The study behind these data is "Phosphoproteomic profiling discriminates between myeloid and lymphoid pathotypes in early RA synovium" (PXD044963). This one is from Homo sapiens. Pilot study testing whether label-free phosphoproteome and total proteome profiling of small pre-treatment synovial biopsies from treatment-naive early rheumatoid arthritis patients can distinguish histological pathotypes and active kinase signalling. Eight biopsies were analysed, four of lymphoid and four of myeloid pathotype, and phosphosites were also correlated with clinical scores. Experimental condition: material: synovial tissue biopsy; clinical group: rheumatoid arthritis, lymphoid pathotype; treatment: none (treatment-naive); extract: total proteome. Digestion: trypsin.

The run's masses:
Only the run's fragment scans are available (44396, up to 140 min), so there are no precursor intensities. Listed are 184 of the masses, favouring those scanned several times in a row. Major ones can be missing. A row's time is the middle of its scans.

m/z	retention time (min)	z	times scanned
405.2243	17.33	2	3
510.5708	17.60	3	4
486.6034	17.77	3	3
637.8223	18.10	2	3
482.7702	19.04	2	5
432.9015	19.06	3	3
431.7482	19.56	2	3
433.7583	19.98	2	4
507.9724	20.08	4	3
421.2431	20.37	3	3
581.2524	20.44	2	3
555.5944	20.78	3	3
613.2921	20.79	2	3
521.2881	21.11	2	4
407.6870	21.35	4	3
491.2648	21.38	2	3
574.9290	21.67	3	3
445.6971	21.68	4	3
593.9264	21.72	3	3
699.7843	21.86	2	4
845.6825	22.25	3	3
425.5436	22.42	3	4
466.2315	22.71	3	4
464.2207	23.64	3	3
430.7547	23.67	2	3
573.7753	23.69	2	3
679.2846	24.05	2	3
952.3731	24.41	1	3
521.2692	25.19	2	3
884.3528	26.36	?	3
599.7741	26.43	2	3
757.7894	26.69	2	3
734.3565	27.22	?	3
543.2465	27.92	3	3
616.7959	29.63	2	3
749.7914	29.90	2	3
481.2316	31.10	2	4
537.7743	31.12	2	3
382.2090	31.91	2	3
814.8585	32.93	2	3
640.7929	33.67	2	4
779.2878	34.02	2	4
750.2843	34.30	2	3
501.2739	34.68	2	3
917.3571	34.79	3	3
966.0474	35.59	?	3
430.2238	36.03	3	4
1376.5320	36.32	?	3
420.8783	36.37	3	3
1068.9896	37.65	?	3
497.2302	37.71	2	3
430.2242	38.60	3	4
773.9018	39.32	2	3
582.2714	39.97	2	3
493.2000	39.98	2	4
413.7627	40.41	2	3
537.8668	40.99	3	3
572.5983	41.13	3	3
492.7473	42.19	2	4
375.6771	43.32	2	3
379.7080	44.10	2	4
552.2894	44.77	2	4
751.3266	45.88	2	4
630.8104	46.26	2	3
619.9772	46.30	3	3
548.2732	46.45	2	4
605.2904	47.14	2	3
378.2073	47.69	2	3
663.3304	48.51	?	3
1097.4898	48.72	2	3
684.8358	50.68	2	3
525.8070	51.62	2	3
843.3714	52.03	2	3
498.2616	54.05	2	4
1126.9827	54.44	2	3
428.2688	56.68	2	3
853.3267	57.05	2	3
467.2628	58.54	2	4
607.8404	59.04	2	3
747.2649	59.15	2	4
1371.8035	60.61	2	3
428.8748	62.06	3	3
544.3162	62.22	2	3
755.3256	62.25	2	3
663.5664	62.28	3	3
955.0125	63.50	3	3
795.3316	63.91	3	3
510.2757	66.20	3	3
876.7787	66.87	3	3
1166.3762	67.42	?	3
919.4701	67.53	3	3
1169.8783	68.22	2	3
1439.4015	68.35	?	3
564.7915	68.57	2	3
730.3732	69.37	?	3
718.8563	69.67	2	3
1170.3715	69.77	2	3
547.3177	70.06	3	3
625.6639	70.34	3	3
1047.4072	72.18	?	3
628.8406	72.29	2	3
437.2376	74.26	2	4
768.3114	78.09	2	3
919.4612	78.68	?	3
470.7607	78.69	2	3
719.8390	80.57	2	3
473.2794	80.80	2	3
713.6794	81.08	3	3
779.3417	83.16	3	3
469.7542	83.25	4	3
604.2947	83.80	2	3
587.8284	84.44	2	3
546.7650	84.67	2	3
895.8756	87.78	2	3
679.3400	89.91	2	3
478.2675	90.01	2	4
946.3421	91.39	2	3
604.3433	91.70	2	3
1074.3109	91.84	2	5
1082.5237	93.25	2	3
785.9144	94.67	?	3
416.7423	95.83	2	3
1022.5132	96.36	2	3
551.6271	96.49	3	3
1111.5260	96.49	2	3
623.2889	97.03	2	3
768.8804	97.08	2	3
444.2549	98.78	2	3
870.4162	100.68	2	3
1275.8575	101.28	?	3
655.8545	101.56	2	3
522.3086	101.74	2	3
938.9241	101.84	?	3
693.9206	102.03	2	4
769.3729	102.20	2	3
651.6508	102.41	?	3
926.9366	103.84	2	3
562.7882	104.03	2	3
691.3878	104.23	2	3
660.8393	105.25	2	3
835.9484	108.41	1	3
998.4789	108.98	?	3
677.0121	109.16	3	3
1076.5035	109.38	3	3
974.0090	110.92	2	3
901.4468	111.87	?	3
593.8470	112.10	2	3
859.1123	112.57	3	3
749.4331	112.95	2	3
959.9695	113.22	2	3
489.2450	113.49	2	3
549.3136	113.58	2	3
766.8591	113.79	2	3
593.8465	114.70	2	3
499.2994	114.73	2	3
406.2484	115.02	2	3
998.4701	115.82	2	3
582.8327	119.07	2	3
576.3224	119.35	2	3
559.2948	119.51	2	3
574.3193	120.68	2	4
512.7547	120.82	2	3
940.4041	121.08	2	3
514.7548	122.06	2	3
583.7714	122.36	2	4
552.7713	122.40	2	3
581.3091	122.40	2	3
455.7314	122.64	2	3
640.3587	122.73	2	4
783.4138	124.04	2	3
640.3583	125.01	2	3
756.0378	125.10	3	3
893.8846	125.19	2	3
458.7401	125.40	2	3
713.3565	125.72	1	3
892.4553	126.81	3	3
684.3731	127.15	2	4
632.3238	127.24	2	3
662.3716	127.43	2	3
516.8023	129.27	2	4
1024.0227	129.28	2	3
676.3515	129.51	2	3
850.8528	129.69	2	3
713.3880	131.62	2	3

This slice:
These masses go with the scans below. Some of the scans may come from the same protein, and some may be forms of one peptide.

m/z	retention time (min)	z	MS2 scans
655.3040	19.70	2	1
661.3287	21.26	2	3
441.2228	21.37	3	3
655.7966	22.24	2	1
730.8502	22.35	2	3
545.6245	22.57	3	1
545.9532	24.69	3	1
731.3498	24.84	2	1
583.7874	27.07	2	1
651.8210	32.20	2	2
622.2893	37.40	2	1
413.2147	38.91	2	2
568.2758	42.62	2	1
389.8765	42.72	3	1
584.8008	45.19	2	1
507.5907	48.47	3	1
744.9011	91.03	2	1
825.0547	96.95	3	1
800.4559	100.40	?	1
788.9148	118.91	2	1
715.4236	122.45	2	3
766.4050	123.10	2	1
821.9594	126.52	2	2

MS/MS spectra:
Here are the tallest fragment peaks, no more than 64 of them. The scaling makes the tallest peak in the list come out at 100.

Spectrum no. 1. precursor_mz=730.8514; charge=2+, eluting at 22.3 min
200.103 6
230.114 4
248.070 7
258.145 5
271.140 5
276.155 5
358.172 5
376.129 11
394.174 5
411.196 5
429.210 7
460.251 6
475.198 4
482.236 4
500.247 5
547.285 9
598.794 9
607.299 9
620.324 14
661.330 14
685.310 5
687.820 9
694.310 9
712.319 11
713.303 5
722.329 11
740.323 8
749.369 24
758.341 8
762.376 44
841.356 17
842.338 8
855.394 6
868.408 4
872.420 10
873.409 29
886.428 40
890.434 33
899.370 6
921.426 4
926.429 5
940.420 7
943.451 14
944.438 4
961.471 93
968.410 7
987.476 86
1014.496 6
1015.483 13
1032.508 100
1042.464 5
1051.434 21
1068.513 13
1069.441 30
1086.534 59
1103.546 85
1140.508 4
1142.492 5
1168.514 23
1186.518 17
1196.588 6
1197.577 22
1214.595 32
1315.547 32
Assignment: SAAQAAAQTNSNAAGK
Reliability: 0.90
Source protein: SERPINE1 mRNA-binding protein 1 (SERBP1, Q8NC51)
Interpreted peaks: 200.103: internal AQ | 230.114: b3 | 258.145: y3-17 | 271.140: internal AAQ | 358.172: b4 | 411.196: b5-18 | 429.210: b5 | 460.251: y5 | 482.236: b6-18 | 500.247: b6 | 547.285: y6 | 607.299: y13-18(2+) | 661.330: y7 | 762.376: y8 | 872.420: y9-18 | 873.409: y9-17 | 890.434: y9 | 944.438: y10-17 | 961.471: y10 | 1014.496: y11-18 | 1015.483: y11-17 | 1032.508: y11 | 1103.546: y12

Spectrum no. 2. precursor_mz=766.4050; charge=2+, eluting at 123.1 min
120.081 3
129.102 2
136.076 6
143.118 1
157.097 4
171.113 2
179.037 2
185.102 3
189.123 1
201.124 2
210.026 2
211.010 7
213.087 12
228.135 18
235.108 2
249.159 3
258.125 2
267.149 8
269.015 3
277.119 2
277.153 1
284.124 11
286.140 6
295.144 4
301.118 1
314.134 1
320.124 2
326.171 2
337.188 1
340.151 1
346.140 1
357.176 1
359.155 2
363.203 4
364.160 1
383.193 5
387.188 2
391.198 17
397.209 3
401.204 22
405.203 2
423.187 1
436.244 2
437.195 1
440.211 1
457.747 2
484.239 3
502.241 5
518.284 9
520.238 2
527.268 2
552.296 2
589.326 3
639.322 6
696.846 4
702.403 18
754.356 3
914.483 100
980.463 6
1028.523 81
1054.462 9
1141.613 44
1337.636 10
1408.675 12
Assignment: (+43.01)-LAYINPDLALEEK
Reliability: 0.90
Source protein: Stress-induced-phosphoprotein 1 (STIP1, P31948)
Interpreted peaks: 129.102: a1 | 136.076: immonium Y | 157.097: b1 | 213.087: internal PD | 228.135: b2 | 235.108: internal AY | 249.159: internal YI-28 | 277.153: internal YI | 326.171: internal PDL | 363.203: a3 | 387.188: y3-18 | 391.198: b3 | 397.209: internal PDLA | 405.203: y3 | 440.211: internal INPD | 457.747: y8(2+) | 518.284: y4 | 589.326: y5 | 702.403: y6 | 914.483: y8 | 1028.523: y9 | 1141.613: y10

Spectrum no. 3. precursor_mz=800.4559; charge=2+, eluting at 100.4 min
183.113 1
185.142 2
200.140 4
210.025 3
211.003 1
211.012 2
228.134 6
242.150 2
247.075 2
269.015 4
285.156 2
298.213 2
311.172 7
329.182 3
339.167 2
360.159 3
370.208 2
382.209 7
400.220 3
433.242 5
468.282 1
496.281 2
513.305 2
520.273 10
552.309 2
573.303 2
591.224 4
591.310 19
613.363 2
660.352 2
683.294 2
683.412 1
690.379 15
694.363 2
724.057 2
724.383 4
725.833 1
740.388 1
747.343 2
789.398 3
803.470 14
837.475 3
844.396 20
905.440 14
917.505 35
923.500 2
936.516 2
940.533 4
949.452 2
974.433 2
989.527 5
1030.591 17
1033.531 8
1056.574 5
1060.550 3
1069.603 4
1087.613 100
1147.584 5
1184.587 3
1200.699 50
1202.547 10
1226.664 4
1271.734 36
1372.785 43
Assignment: NLTALGLNLVASGGTAK
Reliability: 0.99
Source protein: Bifunctional purine biosynthesis protein ATIC (ATIC, P31939)
Interpreted peaks: 200.140: a2 | 228.134: b2 | 242.150: internal ALG | 285.156: internal GLN | 311.172: b3-18 | 329.182: b3 | 382.209: b4-18 | 400.220: b4 | 433.242: y5 | 496.281: b5-17 | 513.305: b5 | 520.273: y6 | 552.309: b6-18 | 573.303: y7-18 | 591.310: y7 | 683.412: b7 | 690.379: y8 | 803.470: y9 | 917.505: y10 | 1030.591: y11 | 1069.603: y12-18 | 1087.613: y12 | 1200.699: y13 | 1271.734: y14 | 1372.785: y15

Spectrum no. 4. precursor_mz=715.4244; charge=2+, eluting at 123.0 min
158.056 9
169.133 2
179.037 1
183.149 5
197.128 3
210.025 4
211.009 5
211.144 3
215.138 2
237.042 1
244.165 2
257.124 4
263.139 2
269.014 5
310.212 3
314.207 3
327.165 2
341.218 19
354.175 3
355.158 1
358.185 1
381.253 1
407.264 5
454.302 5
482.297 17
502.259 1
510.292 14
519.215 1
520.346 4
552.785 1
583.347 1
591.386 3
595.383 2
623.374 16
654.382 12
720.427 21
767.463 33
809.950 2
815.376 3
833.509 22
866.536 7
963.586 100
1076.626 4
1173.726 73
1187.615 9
Assignment: (+43.01)-NVPLPVIAELPPK
Reliability: 0.90
Source protein: Immunoglobulin heavy constant mu (IGHM, P01871) (or a close relative)
Interpreted peaks: 158.056: b1 | 169.133: internal VP-28 | 183.149: internal PL-28 | 197.128: internal VP | 211.144: internal PL | 244.165: y2 | 257.124: b2 | 310.212: internal VPL | 341.218: y3 | 354.175: b3 | 407.264: internal VPLP | 454.302: y4 | 482.297: y9(2+) | 510.292: internal PVIAE | 520.346: internal PLPVI | 583.347: y5 | 591.386: internal PLPVIA | 623.374: internal PVIAEL | 654.382: y6 | 767.463: y7 | 866.536: y8 | 963.586: y9 | 1173.726: y11

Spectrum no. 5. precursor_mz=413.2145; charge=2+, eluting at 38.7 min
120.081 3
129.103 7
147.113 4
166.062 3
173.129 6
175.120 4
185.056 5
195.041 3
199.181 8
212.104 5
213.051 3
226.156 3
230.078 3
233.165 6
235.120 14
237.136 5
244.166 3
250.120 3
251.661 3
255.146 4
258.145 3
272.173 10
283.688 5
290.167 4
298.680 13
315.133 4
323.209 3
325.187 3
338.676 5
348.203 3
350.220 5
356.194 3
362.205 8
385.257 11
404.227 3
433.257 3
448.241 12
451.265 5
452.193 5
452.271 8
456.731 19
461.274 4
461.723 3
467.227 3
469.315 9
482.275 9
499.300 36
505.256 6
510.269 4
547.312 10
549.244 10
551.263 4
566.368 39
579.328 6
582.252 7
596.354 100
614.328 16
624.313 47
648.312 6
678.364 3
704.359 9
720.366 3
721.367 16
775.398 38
Assignment: DNLHAQK
Reliability: 0.45
Source protein: Protein-arginine deiminase type-1 (PADI1, Q9ULC6), if the peptide is right
Interpreted peaks: 129.103: y1-18 | 147.113: y1 | 213.051: b2-17 | 230.078: b2 | 258.145: y2-17 | 290.167: y5-17(2+) | 298.680: y5(2+) | 551.263: b5 | 579.328: y5-17 | 596.354: y5
Further peaks fit a co-eluting peptide: LLPHANEVSQK, charge 3, m/z 412.56; its peaks: 362.205: y3 | 461.274: y4 | 704.359: y6 | 775.398: y7

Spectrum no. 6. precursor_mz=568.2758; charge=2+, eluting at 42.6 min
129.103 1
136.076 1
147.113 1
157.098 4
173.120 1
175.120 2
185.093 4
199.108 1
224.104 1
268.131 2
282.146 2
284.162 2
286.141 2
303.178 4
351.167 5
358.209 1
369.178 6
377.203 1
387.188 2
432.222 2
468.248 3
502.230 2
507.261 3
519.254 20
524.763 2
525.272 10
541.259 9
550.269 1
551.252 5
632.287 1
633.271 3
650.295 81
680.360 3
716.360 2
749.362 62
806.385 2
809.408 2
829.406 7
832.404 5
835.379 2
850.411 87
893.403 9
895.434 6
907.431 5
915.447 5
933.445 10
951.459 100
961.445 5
Assignment: SPTTVMSEGAR
Reliability: 0.99
Source protein: Flavin reductase (NADPH) (BLVRB, P30043)
Interpreted peaks: 157.098: a2 | 175.120: y1 | 185.093: b2 | 199.108: internal PT | 268.131: b3-18 | 286.141: b3 | 303.178: y3 | 369.178: b4-18 | 387.188: b4 | 432.222: y4 | 468.248: b5-18 | 502.230: y5-17 | 519.254: y5 | 524.763: y10(2+) | 632.287: y6-18 | 633.271: y6-17 | 650.295: y6 | 749.362: y7 | 832.404: y8-18 | 850.411: y8 | 933.445: y9-18 | 951.459: y9

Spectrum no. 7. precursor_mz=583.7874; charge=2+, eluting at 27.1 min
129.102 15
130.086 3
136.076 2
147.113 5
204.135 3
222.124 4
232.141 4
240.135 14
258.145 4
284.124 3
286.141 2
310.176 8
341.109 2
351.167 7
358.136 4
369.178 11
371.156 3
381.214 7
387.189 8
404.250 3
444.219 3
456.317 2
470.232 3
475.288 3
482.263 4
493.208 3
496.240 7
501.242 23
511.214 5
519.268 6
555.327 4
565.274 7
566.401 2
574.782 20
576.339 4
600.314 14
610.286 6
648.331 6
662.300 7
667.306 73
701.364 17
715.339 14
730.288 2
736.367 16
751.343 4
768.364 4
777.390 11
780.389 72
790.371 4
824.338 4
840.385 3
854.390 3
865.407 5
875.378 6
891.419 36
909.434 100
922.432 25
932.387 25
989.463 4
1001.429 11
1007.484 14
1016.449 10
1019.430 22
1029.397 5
Assignment: EKELGNDAYK
Reliability: 0.99
Source protein: Stress-induced-phosphoprotein 1 (STIP1, P31948)
Interpreted peaks: 129.102: y1-18 | 130.086: y1-17 | 136.076: immonium Y | 147.113: y1 | 240.135: b2-18 | 258.145: b2 | 310.176: y2 | 358.136: internal GNDA | 369.178: b3-18 | 381.214: y3 | 387.189: b3 | 482.263: b4-18 | 496.240: y4 | 519.268: y9(2+) | 574.782: precursor-18(2+) | 610.286: y5 | 667.306: y6 | 780.389: y7 | 891.419: y8-18 | 909.434: y8
Further peaks fit a co-eluting peptide: AATGEC(+57.02)TATVGK, charge 2, m/z 583.28; its peaks: 204.135: y2 | 404.250: y4 | 475.288: y5 | 576.339: y6 | 736.367: y7 | 865.407: y8 | 922.432: y9

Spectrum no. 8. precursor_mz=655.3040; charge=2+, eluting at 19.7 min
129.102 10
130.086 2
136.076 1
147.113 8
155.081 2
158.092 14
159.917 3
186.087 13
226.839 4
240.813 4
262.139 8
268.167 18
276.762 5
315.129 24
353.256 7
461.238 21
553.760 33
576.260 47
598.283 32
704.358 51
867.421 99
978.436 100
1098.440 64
Assignment: NAEQYKDQADK
Reliability: 0.99
Source protein: Myosin-9 (MYH9, P35579)
Interpreted peaks: 129.102: y1-18 | 130.086: y1-17 | 136.076: immonium Y | 147.113: y1 | 158.092: a2 | 186.087: b2 | 262.139: y2 | 315.129: b3 | 461.238: y4 | 553.760: y9-18(2+) | 576.260: y5 | 598.283: y10(2+) | 704.358: y6 | 867.421: y7

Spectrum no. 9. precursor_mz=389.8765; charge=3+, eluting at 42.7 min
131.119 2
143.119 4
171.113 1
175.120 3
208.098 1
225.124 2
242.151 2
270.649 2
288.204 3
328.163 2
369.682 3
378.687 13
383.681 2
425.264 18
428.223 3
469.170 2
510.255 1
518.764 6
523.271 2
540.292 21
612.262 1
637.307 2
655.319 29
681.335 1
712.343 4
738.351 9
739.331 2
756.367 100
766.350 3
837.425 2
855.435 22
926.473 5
Assignment: LQAVTDDHIR
Reliability: 0.99
Source protein: Flavin reductase (NADPH) (BLVRB, P30043)
Interpreted peaks: 143.119: internal AV-28 | 171.113: internal AV | 175.120: y1 | 225.124: b2-17 | 242.151: b2 | 270.649: y4(2+) | 288.204: y2 | 328.163: y5(2+) | 369.682: y6-18(2+) | 378.687: y6(2+) | 425.264: y3 | 428.223: y7(2+) | 469.170: internal TDDH | 518.764: y9-18(2+) | 540.292: y4 | 637.307: y5-18 | 655.319: y5 | 738.351: y6-18 | 756.367: y6 | 837.425: y7-18 | 855.435: y7 | 926.473: y8

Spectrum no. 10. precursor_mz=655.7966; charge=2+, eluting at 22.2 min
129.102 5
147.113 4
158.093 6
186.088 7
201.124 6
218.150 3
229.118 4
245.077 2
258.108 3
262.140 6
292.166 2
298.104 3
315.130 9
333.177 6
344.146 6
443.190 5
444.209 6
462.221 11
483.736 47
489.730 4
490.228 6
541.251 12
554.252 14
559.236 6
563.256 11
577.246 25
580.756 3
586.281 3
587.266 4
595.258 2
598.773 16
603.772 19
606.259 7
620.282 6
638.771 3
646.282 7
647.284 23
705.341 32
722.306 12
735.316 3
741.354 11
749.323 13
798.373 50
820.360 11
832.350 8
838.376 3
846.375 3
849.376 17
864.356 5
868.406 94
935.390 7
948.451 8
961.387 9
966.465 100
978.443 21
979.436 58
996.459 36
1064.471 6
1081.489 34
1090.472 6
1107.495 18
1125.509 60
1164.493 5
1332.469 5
Against scan 8, this peptide measures about 0.99 Da heavier. Shared peaks include that scan's b2, b3, y1 and y2. Shifted by that mass, divided by the ion's charge: scan 8's y4 to 462.221, y5 to 577.246, y6 to 705.341, y7 to 868.406, y10(2+) to 598.773.
Assignment: NAEQYKDQ(+0.98)ADK
Reliability: 0.99
Source protein: Myosin-9 (MYH9, P35579)
Interpreted peaks: 129.102: y1-18 | 147.113: y1 | 158.093: a2 | 186.088: b2 | 245.077: internal DQ(+0.98) | 258.108: internal EQ | 262.140: y2 | 292.166: internal YK | 298.104: b3-17 | 315.130: b3 | 333.177: y3 | 443.190: b4 | 444.209: y4-18 | 462.221: y4 | 489.730: y8-18(2+) | 490.228: y8-17(2+) | 554.252: y9-18(2+) | 559.236: y5-18 | 563.256: y9(2+) | 577.246: y5 | 598.773: y10(2+) | 647.284: precursor-17(2+) | 705.341: y6 | 832.350: b7-17 | 849.376: b7 | 868.406: y7 | 961.387: b8-17 | 979.436: y8-17 | 996.459: y8 | 1107.495: y9-18 | 1125.509: y9

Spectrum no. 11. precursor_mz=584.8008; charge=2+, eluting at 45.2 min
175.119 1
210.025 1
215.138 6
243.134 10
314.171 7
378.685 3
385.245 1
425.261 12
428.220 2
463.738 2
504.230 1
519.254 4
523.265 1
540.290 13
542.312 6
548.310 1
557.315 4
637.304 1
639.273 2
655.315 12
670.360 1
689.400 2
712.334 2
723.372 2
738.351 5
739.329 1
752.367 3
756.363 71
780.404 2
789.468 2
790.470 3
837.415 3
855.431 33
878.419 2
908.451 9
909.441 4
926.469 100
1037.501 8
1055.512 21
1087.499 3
Compared with scan 9, this peptide measures about 0.98 Da heavier. Shared peaks include scan 9's y3, y4, y5, y6, y6(2+), y7, y7(2+) and y8. Moved by the same mass: scan 9's b2 to 243.134.
Assignment: LQ(+0.98)AVTDDHIR
Reliability: 0.99
Source protein: Flavin reductase (NADPH) (BLVRB, P30043)
Interpreted peaks: 175.119: y1 | 215.138: a2 | 243.134: b2 | 314.171: b3 | 378.685: y6(2+) | 425.261: y3 | 428.220: y7(2+) | 463.738: y8(2+) | 519.254: y9-18(2+) | 523.265: y4-17 | 540.290: y4 | 637.304: y5-18 | 655.315: y5 | 738.351: y6-18 | 756.363: y6 | 837.415: y7-18 | 855.431: y7 | 908.451: y8-18 | 909.441: y8-17 | 926.469: y8 | 1037.501: y9-18 | 1055.512: y9

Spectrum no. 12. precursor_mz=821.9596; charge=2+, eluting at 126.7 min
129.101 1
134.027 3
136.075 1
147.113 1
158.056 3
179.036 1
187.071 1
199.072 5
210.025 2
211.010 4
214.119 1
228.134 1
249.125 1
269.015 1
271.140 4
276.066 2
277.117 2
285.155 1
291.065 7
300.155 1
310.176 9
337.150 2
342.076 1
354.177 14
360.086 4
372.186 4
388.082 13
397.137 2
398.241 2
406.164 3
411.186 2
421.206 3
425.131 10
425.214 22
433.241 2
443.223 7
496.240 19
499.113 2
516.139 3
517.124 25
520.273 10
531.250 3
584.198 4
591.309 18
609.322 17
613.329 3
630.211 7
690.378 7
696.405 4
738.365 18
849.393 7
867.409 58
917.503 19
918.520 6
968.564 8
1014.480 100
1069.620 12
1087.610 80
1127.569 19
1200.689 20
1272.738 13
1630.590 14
Compared with scan 3, this peptide measures about 43.01 Da heavier. The peaks in common include that scan's y5, y6, y7, y8, y10, y12 and y13. Moved by the same mass: scan 3's b2 to 271.140, b3 to 372.186, b4 to 443.223.
Assignment: (+43.01)-NLTALGLNLVASGGTAK
Reliability: 0.90
Source protein: Bifunctional purine biosynthesis protein ATIC (ATIC, P31939)
Interpreted peaks: 129.101: y1-18 | 147.113: y1 | 158.056: b1 | 271.140: b2 | 285.155: internal GLN | 354.177: b3-18 | 372.186: b3 | 398.241: internal LGLN | 425.214: b4-18 | 433.241: y5 | 443.223: b4 | 520.273: y6 | 591.309: y7 | 613.329: b6 | 690.378: y8 | 917.503: y10 | 1087.610: y12 | 1200.689: y13

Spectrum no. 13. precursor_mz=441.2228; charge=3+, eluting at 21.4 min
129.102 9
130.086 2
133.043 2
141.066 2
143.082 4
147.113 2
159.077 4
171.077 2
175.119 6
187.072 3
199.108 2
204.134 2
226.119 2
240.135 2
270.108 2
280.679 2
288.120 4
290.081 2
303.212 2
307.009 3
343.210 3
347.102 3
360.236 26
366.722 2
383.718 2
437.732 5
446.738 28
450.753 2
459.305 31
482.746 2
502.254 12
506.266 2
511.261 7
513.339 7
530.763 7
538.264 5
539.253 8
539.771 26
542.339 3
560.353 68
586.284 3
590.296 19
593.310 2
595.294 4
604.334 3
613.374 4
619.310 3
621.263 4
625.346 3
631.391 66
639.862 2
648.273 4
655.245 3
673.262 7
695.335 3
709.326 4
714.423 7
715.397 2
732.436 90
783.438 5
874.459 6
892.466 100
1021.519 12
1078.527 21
Assignment: AATGEC(+57.02)TATVGKR
Reliability: 0.99
Source protein: Kininogen-1 (KNG1, P01042)
Interpreted peaks: 133.043: immonium C(cam) | 141.066: internal TG-18 | 143.082: b2 | 159.077: internal TG | 175.119: y1 | 187.072: internal GE | 226.119: b3-18 | 270.108: internal TGE-18 | 280.679: y5(2+) | 288.120: internal TGE | 290.081: internal EC(+57.02) | 303.212: y2 | 343.210: y3-17 | 347.102: internal GEC(+57.02) | 360.236: y3 | 366.722: y7(2+) | 437.732: y8-18(2+) | 446.738: y8(2+) | 459.305: y4 | 502.254: y9-18(2+) | 511.261: y9(2+) | 530.763: y10-18(2+) | 539.771: y10(2+) | 542.339: y5-18 | 560.353: y5 | 590.296: y11(2+) | 613.374: y6-18 | 631.391: y6 | 673.262: b7-18 | 714.423: y7-18 | 732.436: y7 | 874.459: y8-18 | 892.466: y8 | 1021.519: y9 | 1078.527: y10

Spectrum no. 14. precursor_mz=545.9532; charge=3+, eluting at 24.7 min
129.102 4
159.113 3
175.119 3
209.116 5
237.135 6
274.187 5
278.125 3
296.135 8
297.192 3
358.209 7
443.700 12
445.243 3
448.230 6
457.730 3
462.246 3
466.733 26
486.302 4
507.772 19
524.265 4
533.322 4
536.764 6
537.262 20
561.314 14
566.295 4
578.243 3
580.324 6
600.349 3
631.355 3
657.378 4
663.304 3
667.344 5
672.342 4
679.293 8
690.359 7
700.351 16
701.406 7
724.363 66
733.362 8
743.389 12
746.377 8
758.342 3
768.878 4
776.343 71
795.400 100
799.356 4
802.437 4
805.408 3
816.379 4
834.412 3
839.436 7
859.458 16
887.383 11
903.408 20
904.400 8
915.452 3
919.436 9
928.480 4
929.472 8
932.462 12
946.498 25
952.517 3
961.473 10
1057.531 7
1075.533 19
Assignment: VHGPGIQ(+0.98)SGTTNKPNK
Reliability: 0.99
Source protein: Filamin-A (FLNA, P21333)
Interpreted peaks: 129.102: y1-18 | 237.135: b2 | 358.209: y3 | 445.243: internal TTNK | 448.230: b5 | 486.302: y4 | 533.322: a6 | 561.314: b6 | 600.349: y5 | 672.342: b7-18 | 690.359: b7 | 700.351: y14(2+) | 701.406: y6 | 768.878: y15(2+) | 802.437: y7 | 834.412: b9 | 859.458: y8 | 928.480: y9-18 | 929.472: y9-17 | 946.498: y9 | 1057.531: y10-18 | 1075.533: y10

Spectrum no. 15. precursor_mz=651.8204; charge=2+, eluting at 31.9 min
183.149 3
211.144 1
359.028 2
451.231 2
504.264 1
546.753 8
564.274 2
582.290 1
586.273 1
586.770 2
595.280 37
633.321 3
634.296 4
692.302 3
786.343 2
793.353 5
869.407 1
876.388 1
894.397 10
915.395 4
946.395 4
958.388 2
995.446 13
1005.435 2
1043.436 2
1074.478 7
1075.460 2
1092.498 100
Assignment: LPPTTTC(+57.02)QQQ(+0.98)K
Reliability: 0.35
Alternatives: LPPTTTC(+57.02)QQ(+0.98)QK - 0.30; LPPTTTC(+57.02)Q(+0.98)QQK - 0.30
Too few site-determining ions to place the modification firmly.
Source protein: Complement factor B (CFB, P00751)
Interpreted peaks for the leading candidate: 183.149: a2 | 211.144: b2 | 546.753: y9(2+) | 586.273: y10-18(2+) | 586.770: y10-17(2+) | 595.280: y10(2+) | 692.302: y5 | 793.353: y6 | 876.388: y7-18 | 894.397: y7 | 995.446: y8 | 1074.478: y9-18 | 1092.498: y9

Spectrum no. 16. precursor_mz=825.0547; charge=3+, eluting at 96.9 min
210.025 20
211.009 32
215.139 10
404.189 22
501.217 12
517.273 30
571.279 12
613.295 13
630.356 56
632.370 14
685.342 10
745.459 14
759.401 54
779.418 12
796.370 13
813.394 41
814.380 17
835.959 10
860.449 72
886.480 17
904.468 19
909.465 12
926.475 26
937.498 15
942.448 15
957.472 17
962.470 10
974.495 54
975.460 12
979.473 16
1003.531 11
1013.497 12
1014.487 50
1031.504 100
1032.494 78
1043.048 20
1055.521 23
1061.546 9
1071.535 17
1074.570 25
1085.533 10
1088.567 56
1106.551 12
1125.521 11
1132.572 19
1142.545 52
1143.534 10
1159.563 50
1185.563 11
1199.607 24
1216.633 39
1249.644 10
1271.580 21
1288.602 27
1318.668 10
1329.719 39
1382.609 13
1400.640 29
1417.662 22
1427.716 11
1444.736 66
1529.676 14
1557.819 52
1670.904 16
Assignment: IAQ(+0.98)LEEELEEEQGNTELINDR
Reliability: 0.80
Alternatives: IAQLEEELEEEQGNTELINDR as its M+1 isotope - 0.05
A deamidated peptide is hard to tell from a heavier isotope of the unmodified one.
Source protein: Myosin-9 (MYH9, P35579)
Interpreted peaks for the leading candidate: 404.189: y3 | 501.217: internal Q(+0.98)LEE | 517.273: y4 | 571.279: y10-18(2+) | 630.356: y5 | 685.342: b6 | 759.401: y6 | 796.370: b7-18 | 814.380: b7 | 860.449: y7 | 909.465: b8-18 | 957.472: y8-17 | 974.495: y8 | 1013.497: y9-18 | 1014.487: y9-17 | 1031.504: y9 | 1142.545: y10-17 | 1159.563: y10 | 1185.563: b10 | 1271.580: y11-17 | 1288.602: y11 | 1400.640: y12-17 | 1417.662: y12 | 1529.676: y13-17

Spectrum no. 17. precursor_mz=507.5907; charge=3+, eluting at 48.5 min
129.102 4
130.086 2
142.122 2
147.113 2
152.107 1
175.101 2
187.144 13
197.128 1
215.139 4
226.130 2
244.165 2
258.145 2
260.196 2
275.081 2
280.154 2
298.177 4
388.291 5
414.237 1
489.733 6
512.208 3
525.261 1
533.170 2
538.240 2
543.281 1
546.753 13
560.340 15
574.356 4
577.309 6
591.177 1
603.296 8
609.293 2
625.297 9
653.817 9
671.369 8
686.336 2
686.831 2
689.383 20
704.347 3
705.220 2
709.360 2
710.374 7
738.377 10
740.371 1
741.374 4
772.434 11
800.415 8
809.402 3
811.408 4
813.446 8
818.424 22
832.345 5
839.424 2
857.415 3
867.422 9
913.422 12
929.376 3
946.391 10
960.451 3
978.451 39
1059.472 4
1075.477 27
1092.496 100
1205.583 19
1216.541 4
Assignment: LTTINC(+57.02)EEGDKLK
Reliability: 0.99
Source protein: Gamma-interferon-inducible protein 16 (IFI16, Q16666)
Interpreted peaks: 129.102: y1-18 | 130.086: y1-17 | 147.113: y1 | 187.144: a2 | 197.128: b2-18 | 215.139: b2 | 260.196: y2 | 275.081: internal NC(+57.02) | 298.177: b3-18 | 388.291: y3 | 414.237: internal GDKL | 489.733: y8(2+) | 533.170: internal NC(+57.02)EE | 538.240: y9-17(2+) | 546.753: y9(2+) | 560.340: y5 | 603.296: y10(2+) | 653.817: y11(2+) | 671.369: y6-18 | 689.383: y6 | 704.347: y12(2+) | 800.415: y7-18 | 818.424: y7 | 960.451: y8-18 | 978.451: y8 | 1075.477: y9-17 | 1092.496: y9 | 1205.583: y10

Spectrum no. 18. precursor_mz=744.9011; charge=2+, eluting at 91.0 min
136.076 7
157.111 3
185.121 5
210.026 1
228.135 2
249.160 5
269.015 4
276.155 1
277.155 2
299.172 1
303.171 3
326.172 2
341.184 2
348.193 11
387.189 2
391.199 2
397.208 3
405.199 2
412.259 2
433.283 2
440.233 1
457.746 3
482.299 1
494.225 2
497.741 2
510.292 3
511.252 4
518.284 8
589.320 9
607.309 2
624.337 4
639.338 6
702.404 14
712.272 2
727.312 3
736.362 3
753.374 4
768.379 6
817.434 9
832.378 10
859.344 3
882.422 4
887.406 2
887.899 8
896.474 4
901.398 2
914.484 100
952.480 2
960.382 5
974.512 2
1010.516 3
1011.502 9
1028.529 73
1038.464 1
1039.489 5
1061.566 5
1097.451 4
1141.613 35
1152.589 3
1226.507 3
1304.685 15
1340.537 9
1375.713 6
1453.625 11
Against scan 2, this peptide measures about 43.01 Da lighter. Recurring here: that scan's y3, y4, y5, y6, y8, y8(2+), y9 and y10. Moved by the same mass: that scan's b3 to 348.193.
Assignment: LAYINPDLALEEK
Reliability: 0.99
Source protein: Stress-induced-phosphoprotein 1 (STIP1, P31948)
Interpreted peaks: 136.076: immonium Y | 228.135: internal IN | 249.160: internal YI-28 | 276.155: y2 | 277.155: internal YI | 326.172: internal PDL | 348.193: b3 | 387.189: y3-18 | 391.199: internal YIN | 397.208: internal PDLA | 405.199: y3 | 457.746: y8(2+) | 510.292: internal PDLAL | 518.284: y4 | 589.320: y5 | 639.338: internal PDLALE | 702.404: y6 | 817.434: y7 | 896.474: y8-18 | 914.484: y8 | 1010.516: y9-18 | 1011.502: y9-17 | 1028.529: y9 | 1141.613: y10 | 1304.685: y11 | 1375.713: y12

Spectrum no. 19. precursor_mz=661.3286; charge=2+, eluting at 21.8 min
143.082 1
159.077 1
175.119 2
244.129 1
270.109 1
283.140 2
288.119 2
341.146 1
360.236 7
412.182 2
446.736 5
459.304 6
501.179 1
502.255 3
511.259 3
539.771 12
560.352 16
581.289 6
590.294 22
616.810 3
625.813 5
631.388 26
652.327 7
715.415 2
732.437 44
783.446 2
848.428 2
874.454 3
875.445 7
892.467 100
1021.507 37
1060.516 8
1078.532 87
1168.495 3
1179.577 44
Same neutral mass as scan 13, at another charge and at about the same time. Recurring here: that scan's y7, y8, y8(2+), y9, y9(2+), y10, y10(2+) and y11(2+).
Assignment: AATGEC(+57.02)TATVGKR
Reliability: 0.99
Source protein: Kininogen-1 (KNG1, P01042)
Interpreted peaks: 143.082: b2 | 159.077: internal TG | 175.119: y1 | 244.129: b3 | 270.109: internal TGE-18 | 283.140: b4-18 | 288.119: internal TGE | 360.236: y3 | 412.182: b5-18 | 446.736: y8(2+) | 459.304: y4 | 502.255: y9-18(2+) | 511.259: y9(2+) | 539.771: y10(2+) | 560.352: y5 | 581.289: y11-18(2+) | 590.294: y11(2+) | 616.810: y12-18(2+) | 625.813: y12(2+) | 631.388: y6 | 652.327: precursor-18(2+) | 715.415: y7-17 | 732.437: y7 | 874.454: y8-18 | 875.445: y8-17 | 892.467: y8 | 1021.507: y9 | 1060.516: y10-18 | 1078.532: y10 | 1179.577: y11

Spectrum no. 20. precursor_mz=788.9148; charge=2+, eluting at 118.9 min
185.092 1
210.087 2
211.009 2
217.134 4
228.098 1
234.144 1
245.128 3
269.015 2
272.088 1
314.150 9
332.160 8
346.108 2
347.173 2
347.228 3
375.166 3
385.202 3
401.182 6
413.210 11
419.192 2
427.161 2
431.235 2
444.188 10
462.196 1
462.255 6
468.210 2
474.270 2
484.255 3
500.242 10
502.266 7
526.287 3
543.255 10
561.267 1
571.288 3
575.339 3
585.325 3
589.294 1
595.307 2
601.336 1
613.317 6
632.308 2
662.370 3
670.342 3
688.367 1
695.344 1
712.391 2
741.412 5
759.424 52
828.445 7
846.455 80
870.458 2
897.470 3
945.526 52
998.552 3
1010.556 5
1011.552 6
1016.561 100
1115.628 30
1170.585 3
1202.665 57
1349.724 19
Assignment: (+43.01)-SPFSVAVSPSLDLSK
Reliability: 0.85
Source protein: Filamin-A (FLNA, P21333)
Interpreted peaks: 185.092: internal SP | 210.087: b2-18 | 217.134: internal PF-28 | 228.098: b2 | 234.144: y2 | 245.128: internal PF | 314.150: internal PFS-18 | 332.160: internal PFS | 347.173: a3 | 347.228: y3 | 375.166: b3 | 444.188: b4-18 | 462.196: b4 | 462.255: y4 | 502.266: internal PFSVA | 526.287: internal PSLDL | 543.255: b5-18 | 561.267: b5 | 575.339: y5 | 601.336: internal PFSVAV | 613.317: internal PSLDLS | 632.308: b6 | 662.370: y6 | 741.412: y7-18 | 759.424: y7 | 828.445: y8-18 | 846.455: y8 | 945.526: y9 | 998.552: y10-18 | 1016.561: y10 | 1115.628: y11 | 1202.665: y12 | 1349.724: y13

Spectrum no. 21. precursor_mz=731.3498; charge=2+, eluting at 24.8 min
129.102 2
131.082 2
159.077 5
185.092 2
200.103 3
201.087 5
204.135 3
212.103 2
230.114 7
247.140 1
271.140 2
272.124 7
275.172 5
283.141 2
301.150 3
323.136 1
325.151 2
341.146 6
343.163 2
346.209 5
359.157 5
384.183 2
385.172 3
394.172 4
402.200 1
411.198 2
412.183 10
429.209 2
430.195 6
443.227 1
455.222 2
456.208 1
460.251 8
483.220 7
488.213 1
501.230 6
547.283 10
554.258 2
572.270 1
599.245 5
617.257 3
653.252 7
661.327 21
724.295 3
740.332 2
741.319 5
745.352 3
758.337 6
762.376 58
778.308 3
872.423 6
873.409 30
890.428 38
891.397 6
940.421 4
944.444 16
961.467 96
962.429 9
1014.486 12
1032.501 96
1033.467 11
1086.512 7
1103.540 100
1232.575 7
Relative to scan 1, this peptide measures about 1.00 Da heavier. The peaks in common include that scan's y5, y6, y7, y8, y9, y10, y11 and y12.
Assignment: SAAQ(+0.98)AAAQTNSNAAGK
Reliability: 0.99
Source protein: SERPINE1 mRNA-binding protein 1 (SERBP1, Q8NC51)
Interpreted peaks: 129.102: y1-18 | 131.082: a2 | 159.077: b2 | 200.103: internal AQ | 201.087: internal AQ(+0.98) | 204.135: y2 | 212.103: b3-18 | 230.114: b3 | 271.140: internal AAQ | 272.124: internal AAQ(+0.98) | 275.172: y3 | 283.141: internal AQT-18 | 301.150: internal AQT | 341.146: b4-18 | 343.163: internal AAQ(+0.98)A | 346.209: y4 | 359.157: b4 | 402.200: a5 | 412.183: b5-18 | 430.195: b5 | 443.227: y5-17 | 460.251: y5 | 483.220: b6-18 | 501.230: b6 | 547.283: y6 | 554.258: b7-18 | 572.270: b7 | 661.327: y7 | 745.352: y8-17 | 762.376: y8 | 872.423: y9-18 | 873.409: y9-17 | 890.428: y9 | 944.444: y10-17 | 961.467: y10 | 1014.486: y11-18 | 1032.501: y11 | 1086.512: y12-17 | 1103.540: y12 | 1232.575: y13

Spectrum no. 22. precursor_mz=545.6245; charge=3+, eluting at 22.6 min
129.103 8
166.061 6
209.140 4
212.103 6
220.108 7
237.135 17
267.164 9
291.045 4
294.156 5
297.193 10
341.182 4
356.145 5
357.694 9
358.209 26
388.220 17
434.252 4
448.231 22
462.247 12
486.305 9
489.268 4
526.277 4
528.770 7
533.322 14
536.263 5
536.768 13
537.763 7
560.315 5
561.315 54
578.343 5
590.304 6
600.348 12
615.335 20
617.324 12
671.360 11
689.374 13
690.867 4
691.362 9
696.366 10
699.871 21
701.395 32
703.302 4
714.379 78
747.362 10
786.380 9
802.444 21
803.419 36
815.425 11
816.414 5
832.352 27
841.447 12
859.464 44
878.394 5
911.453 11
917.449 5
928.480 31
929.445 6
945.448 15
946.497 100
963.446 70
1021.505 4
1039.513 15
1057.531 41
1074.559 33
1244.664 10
Compared with scan 14, the neutral mass is about 0.99 Da lighter. The peaks in common include that scan's b6, y3, y4, y5, y6, y7, y8 and y9. Shifted by that mass, divided by the ion's charge: that scan's b7 to 689.374, y10 to 1074.559, y14(2+) to 699.871.
Assignment: VHGPGIQSGTTNKPNK
Reliability: 0.99
Source protein: Filamin-A (FLNA, P21333)
Interpreted peaks: 129.103: y1-18 | 209.140: a2 | 212.103: internal PN | 237.135: b2 | 294.156: b3 | 341.182: y3-17 | 358.209: y3 | 448.231: b5 | 486.305: y4 | 533.322: a6 | 561.315: b6 | 600.348: y5 | 671.360: y13(2+) | 689.374: b7 | 690.867: y14-18(2+) | 691.362: y14-17(2+) | 699.871: y14(2+) | 701.395: y6 | 802.444: y7 | 841.447: y8-18 | 859.464: y8 | 917.449: b10-17 | 928.480: y9-18 | 946.497: y9 | 1057.531: y10-17 | 1074.559: y10 | 1244.664: y12

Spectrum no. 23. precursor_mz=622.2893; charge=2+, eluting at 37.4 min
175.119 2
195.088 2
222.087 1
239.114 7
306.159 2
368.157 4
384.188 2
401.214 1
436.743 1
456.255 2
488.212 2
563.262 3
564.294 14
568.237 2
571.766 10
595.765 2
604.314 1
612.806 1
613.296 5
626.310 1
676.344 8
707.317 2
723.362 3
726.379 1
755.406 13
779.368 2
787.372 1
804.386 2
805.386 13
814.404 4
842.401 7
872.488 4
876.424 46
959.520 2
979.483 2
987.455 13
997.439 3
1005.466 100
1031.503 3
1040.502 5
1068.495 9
Assignment: THEAQ(+0.98)IQEMR
Reliability: 0.99
Source protein: Myosin-9 (MYH9, P35579)
Interpreted peaks: 175.119: y1 | 239.114: b2 | 306.159: y2 | 368.157: b3 | 563.262: y4 | 568.237: b5 | 571.766: y9(2+) | 676.344: y5 | 787.372: y6-18 | 805.386: y6 | 876.424: y7 | 987.455: y8-18 | 1005.466: y8

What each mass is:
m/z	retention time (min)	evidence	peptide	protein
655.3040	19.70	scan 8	NAEQYKDQADK	MYH9
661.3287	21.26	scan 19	AATGEC(+57.02)TATVGKR	KNG1
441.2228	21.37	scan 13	AATGEC(+57.02)TATVGKR	KNG1
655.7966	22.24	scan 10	NAEQYKDQ(+0.98)ADK	MYH9
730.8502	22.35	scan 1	SAAQAAAQTNSNAAGK	SERBP1
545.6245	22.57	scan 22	VHGPGIQSGTTNKPNK	FLNA
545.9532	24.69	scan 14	VHGPGIQ(+0.98)SGTTNKPNK	FLNA
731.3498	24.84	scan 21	SAAQ(+0.98)AAAQTNSNAAGK	SERBP1
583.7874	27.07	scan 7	EKELGNDAYK	STIP1
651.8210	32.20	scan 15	LPPTTTC(+57.02)QQQ(+0.98)K (site uncertain)	CFB
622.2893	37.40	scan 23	THEAQ(+0.98)IQEMR	MYH9
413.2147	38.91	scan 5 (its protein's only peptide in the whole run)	DNLHAQK (only a guess)	PADI1, if the peptide is right (rests on one peptide)
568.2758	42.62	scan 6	SPTTVMSEGAR	BLVRB
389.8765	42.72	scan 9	LQAVTDDHIR	BLVRB
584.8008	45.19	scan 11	LQ(+0.98)AVTDDHIR	BLVRB
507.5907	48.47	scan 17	LTTINC(+57.02)EEGDKLK	IFI16
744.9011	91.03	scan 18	LAYINPDLALEEK	STIP1
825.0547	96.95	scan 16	IAQ(+0.98)LEEELEEEQGNTELINDR (uncertain)	MYH9
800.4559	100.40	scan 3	NLTALGLNLVASGGTAK	ATIC
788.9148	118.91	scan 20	(+43.01)-SPFSVAVSPSLDLSK	FLNA
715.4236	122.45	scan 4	(+43.01)-NVPLPVIAELPPK	IGHM (or a close relative)
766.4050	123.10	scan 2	(+43.01)-LAYINPDLALEEK	STIP1
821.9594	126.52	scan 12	(+43.01)-NLTALGLNLVASGGTAK	ATIC

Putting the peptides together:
- Scans 2, 7 and 18: 2 peptides of Stress-induced-phosphoprotein 1 (STIP1, P31948). These scans cover residues 228-237 and 352-364 of its 543 residues.
- Scans 6, 9 and 11: 2 peptides of Flavin reductase (NADPH) (BLVRB, P30043). These scans cover residues 82-92 and 125-134 of its 206 residues.
- Scans 8, 10, 16 and 23: 3 peptides of Myosin-9 (MYH9, P35579). These scans cover residues 1182-1191, 1731-1751 and 1857-1867 of its 1960 residues.
- Scans 14, 20 and 22: 2 peptides of Filamin-A (FLNA, P21333). These scans cover residues 959-973 and 1360-1375 of its 2647 residues.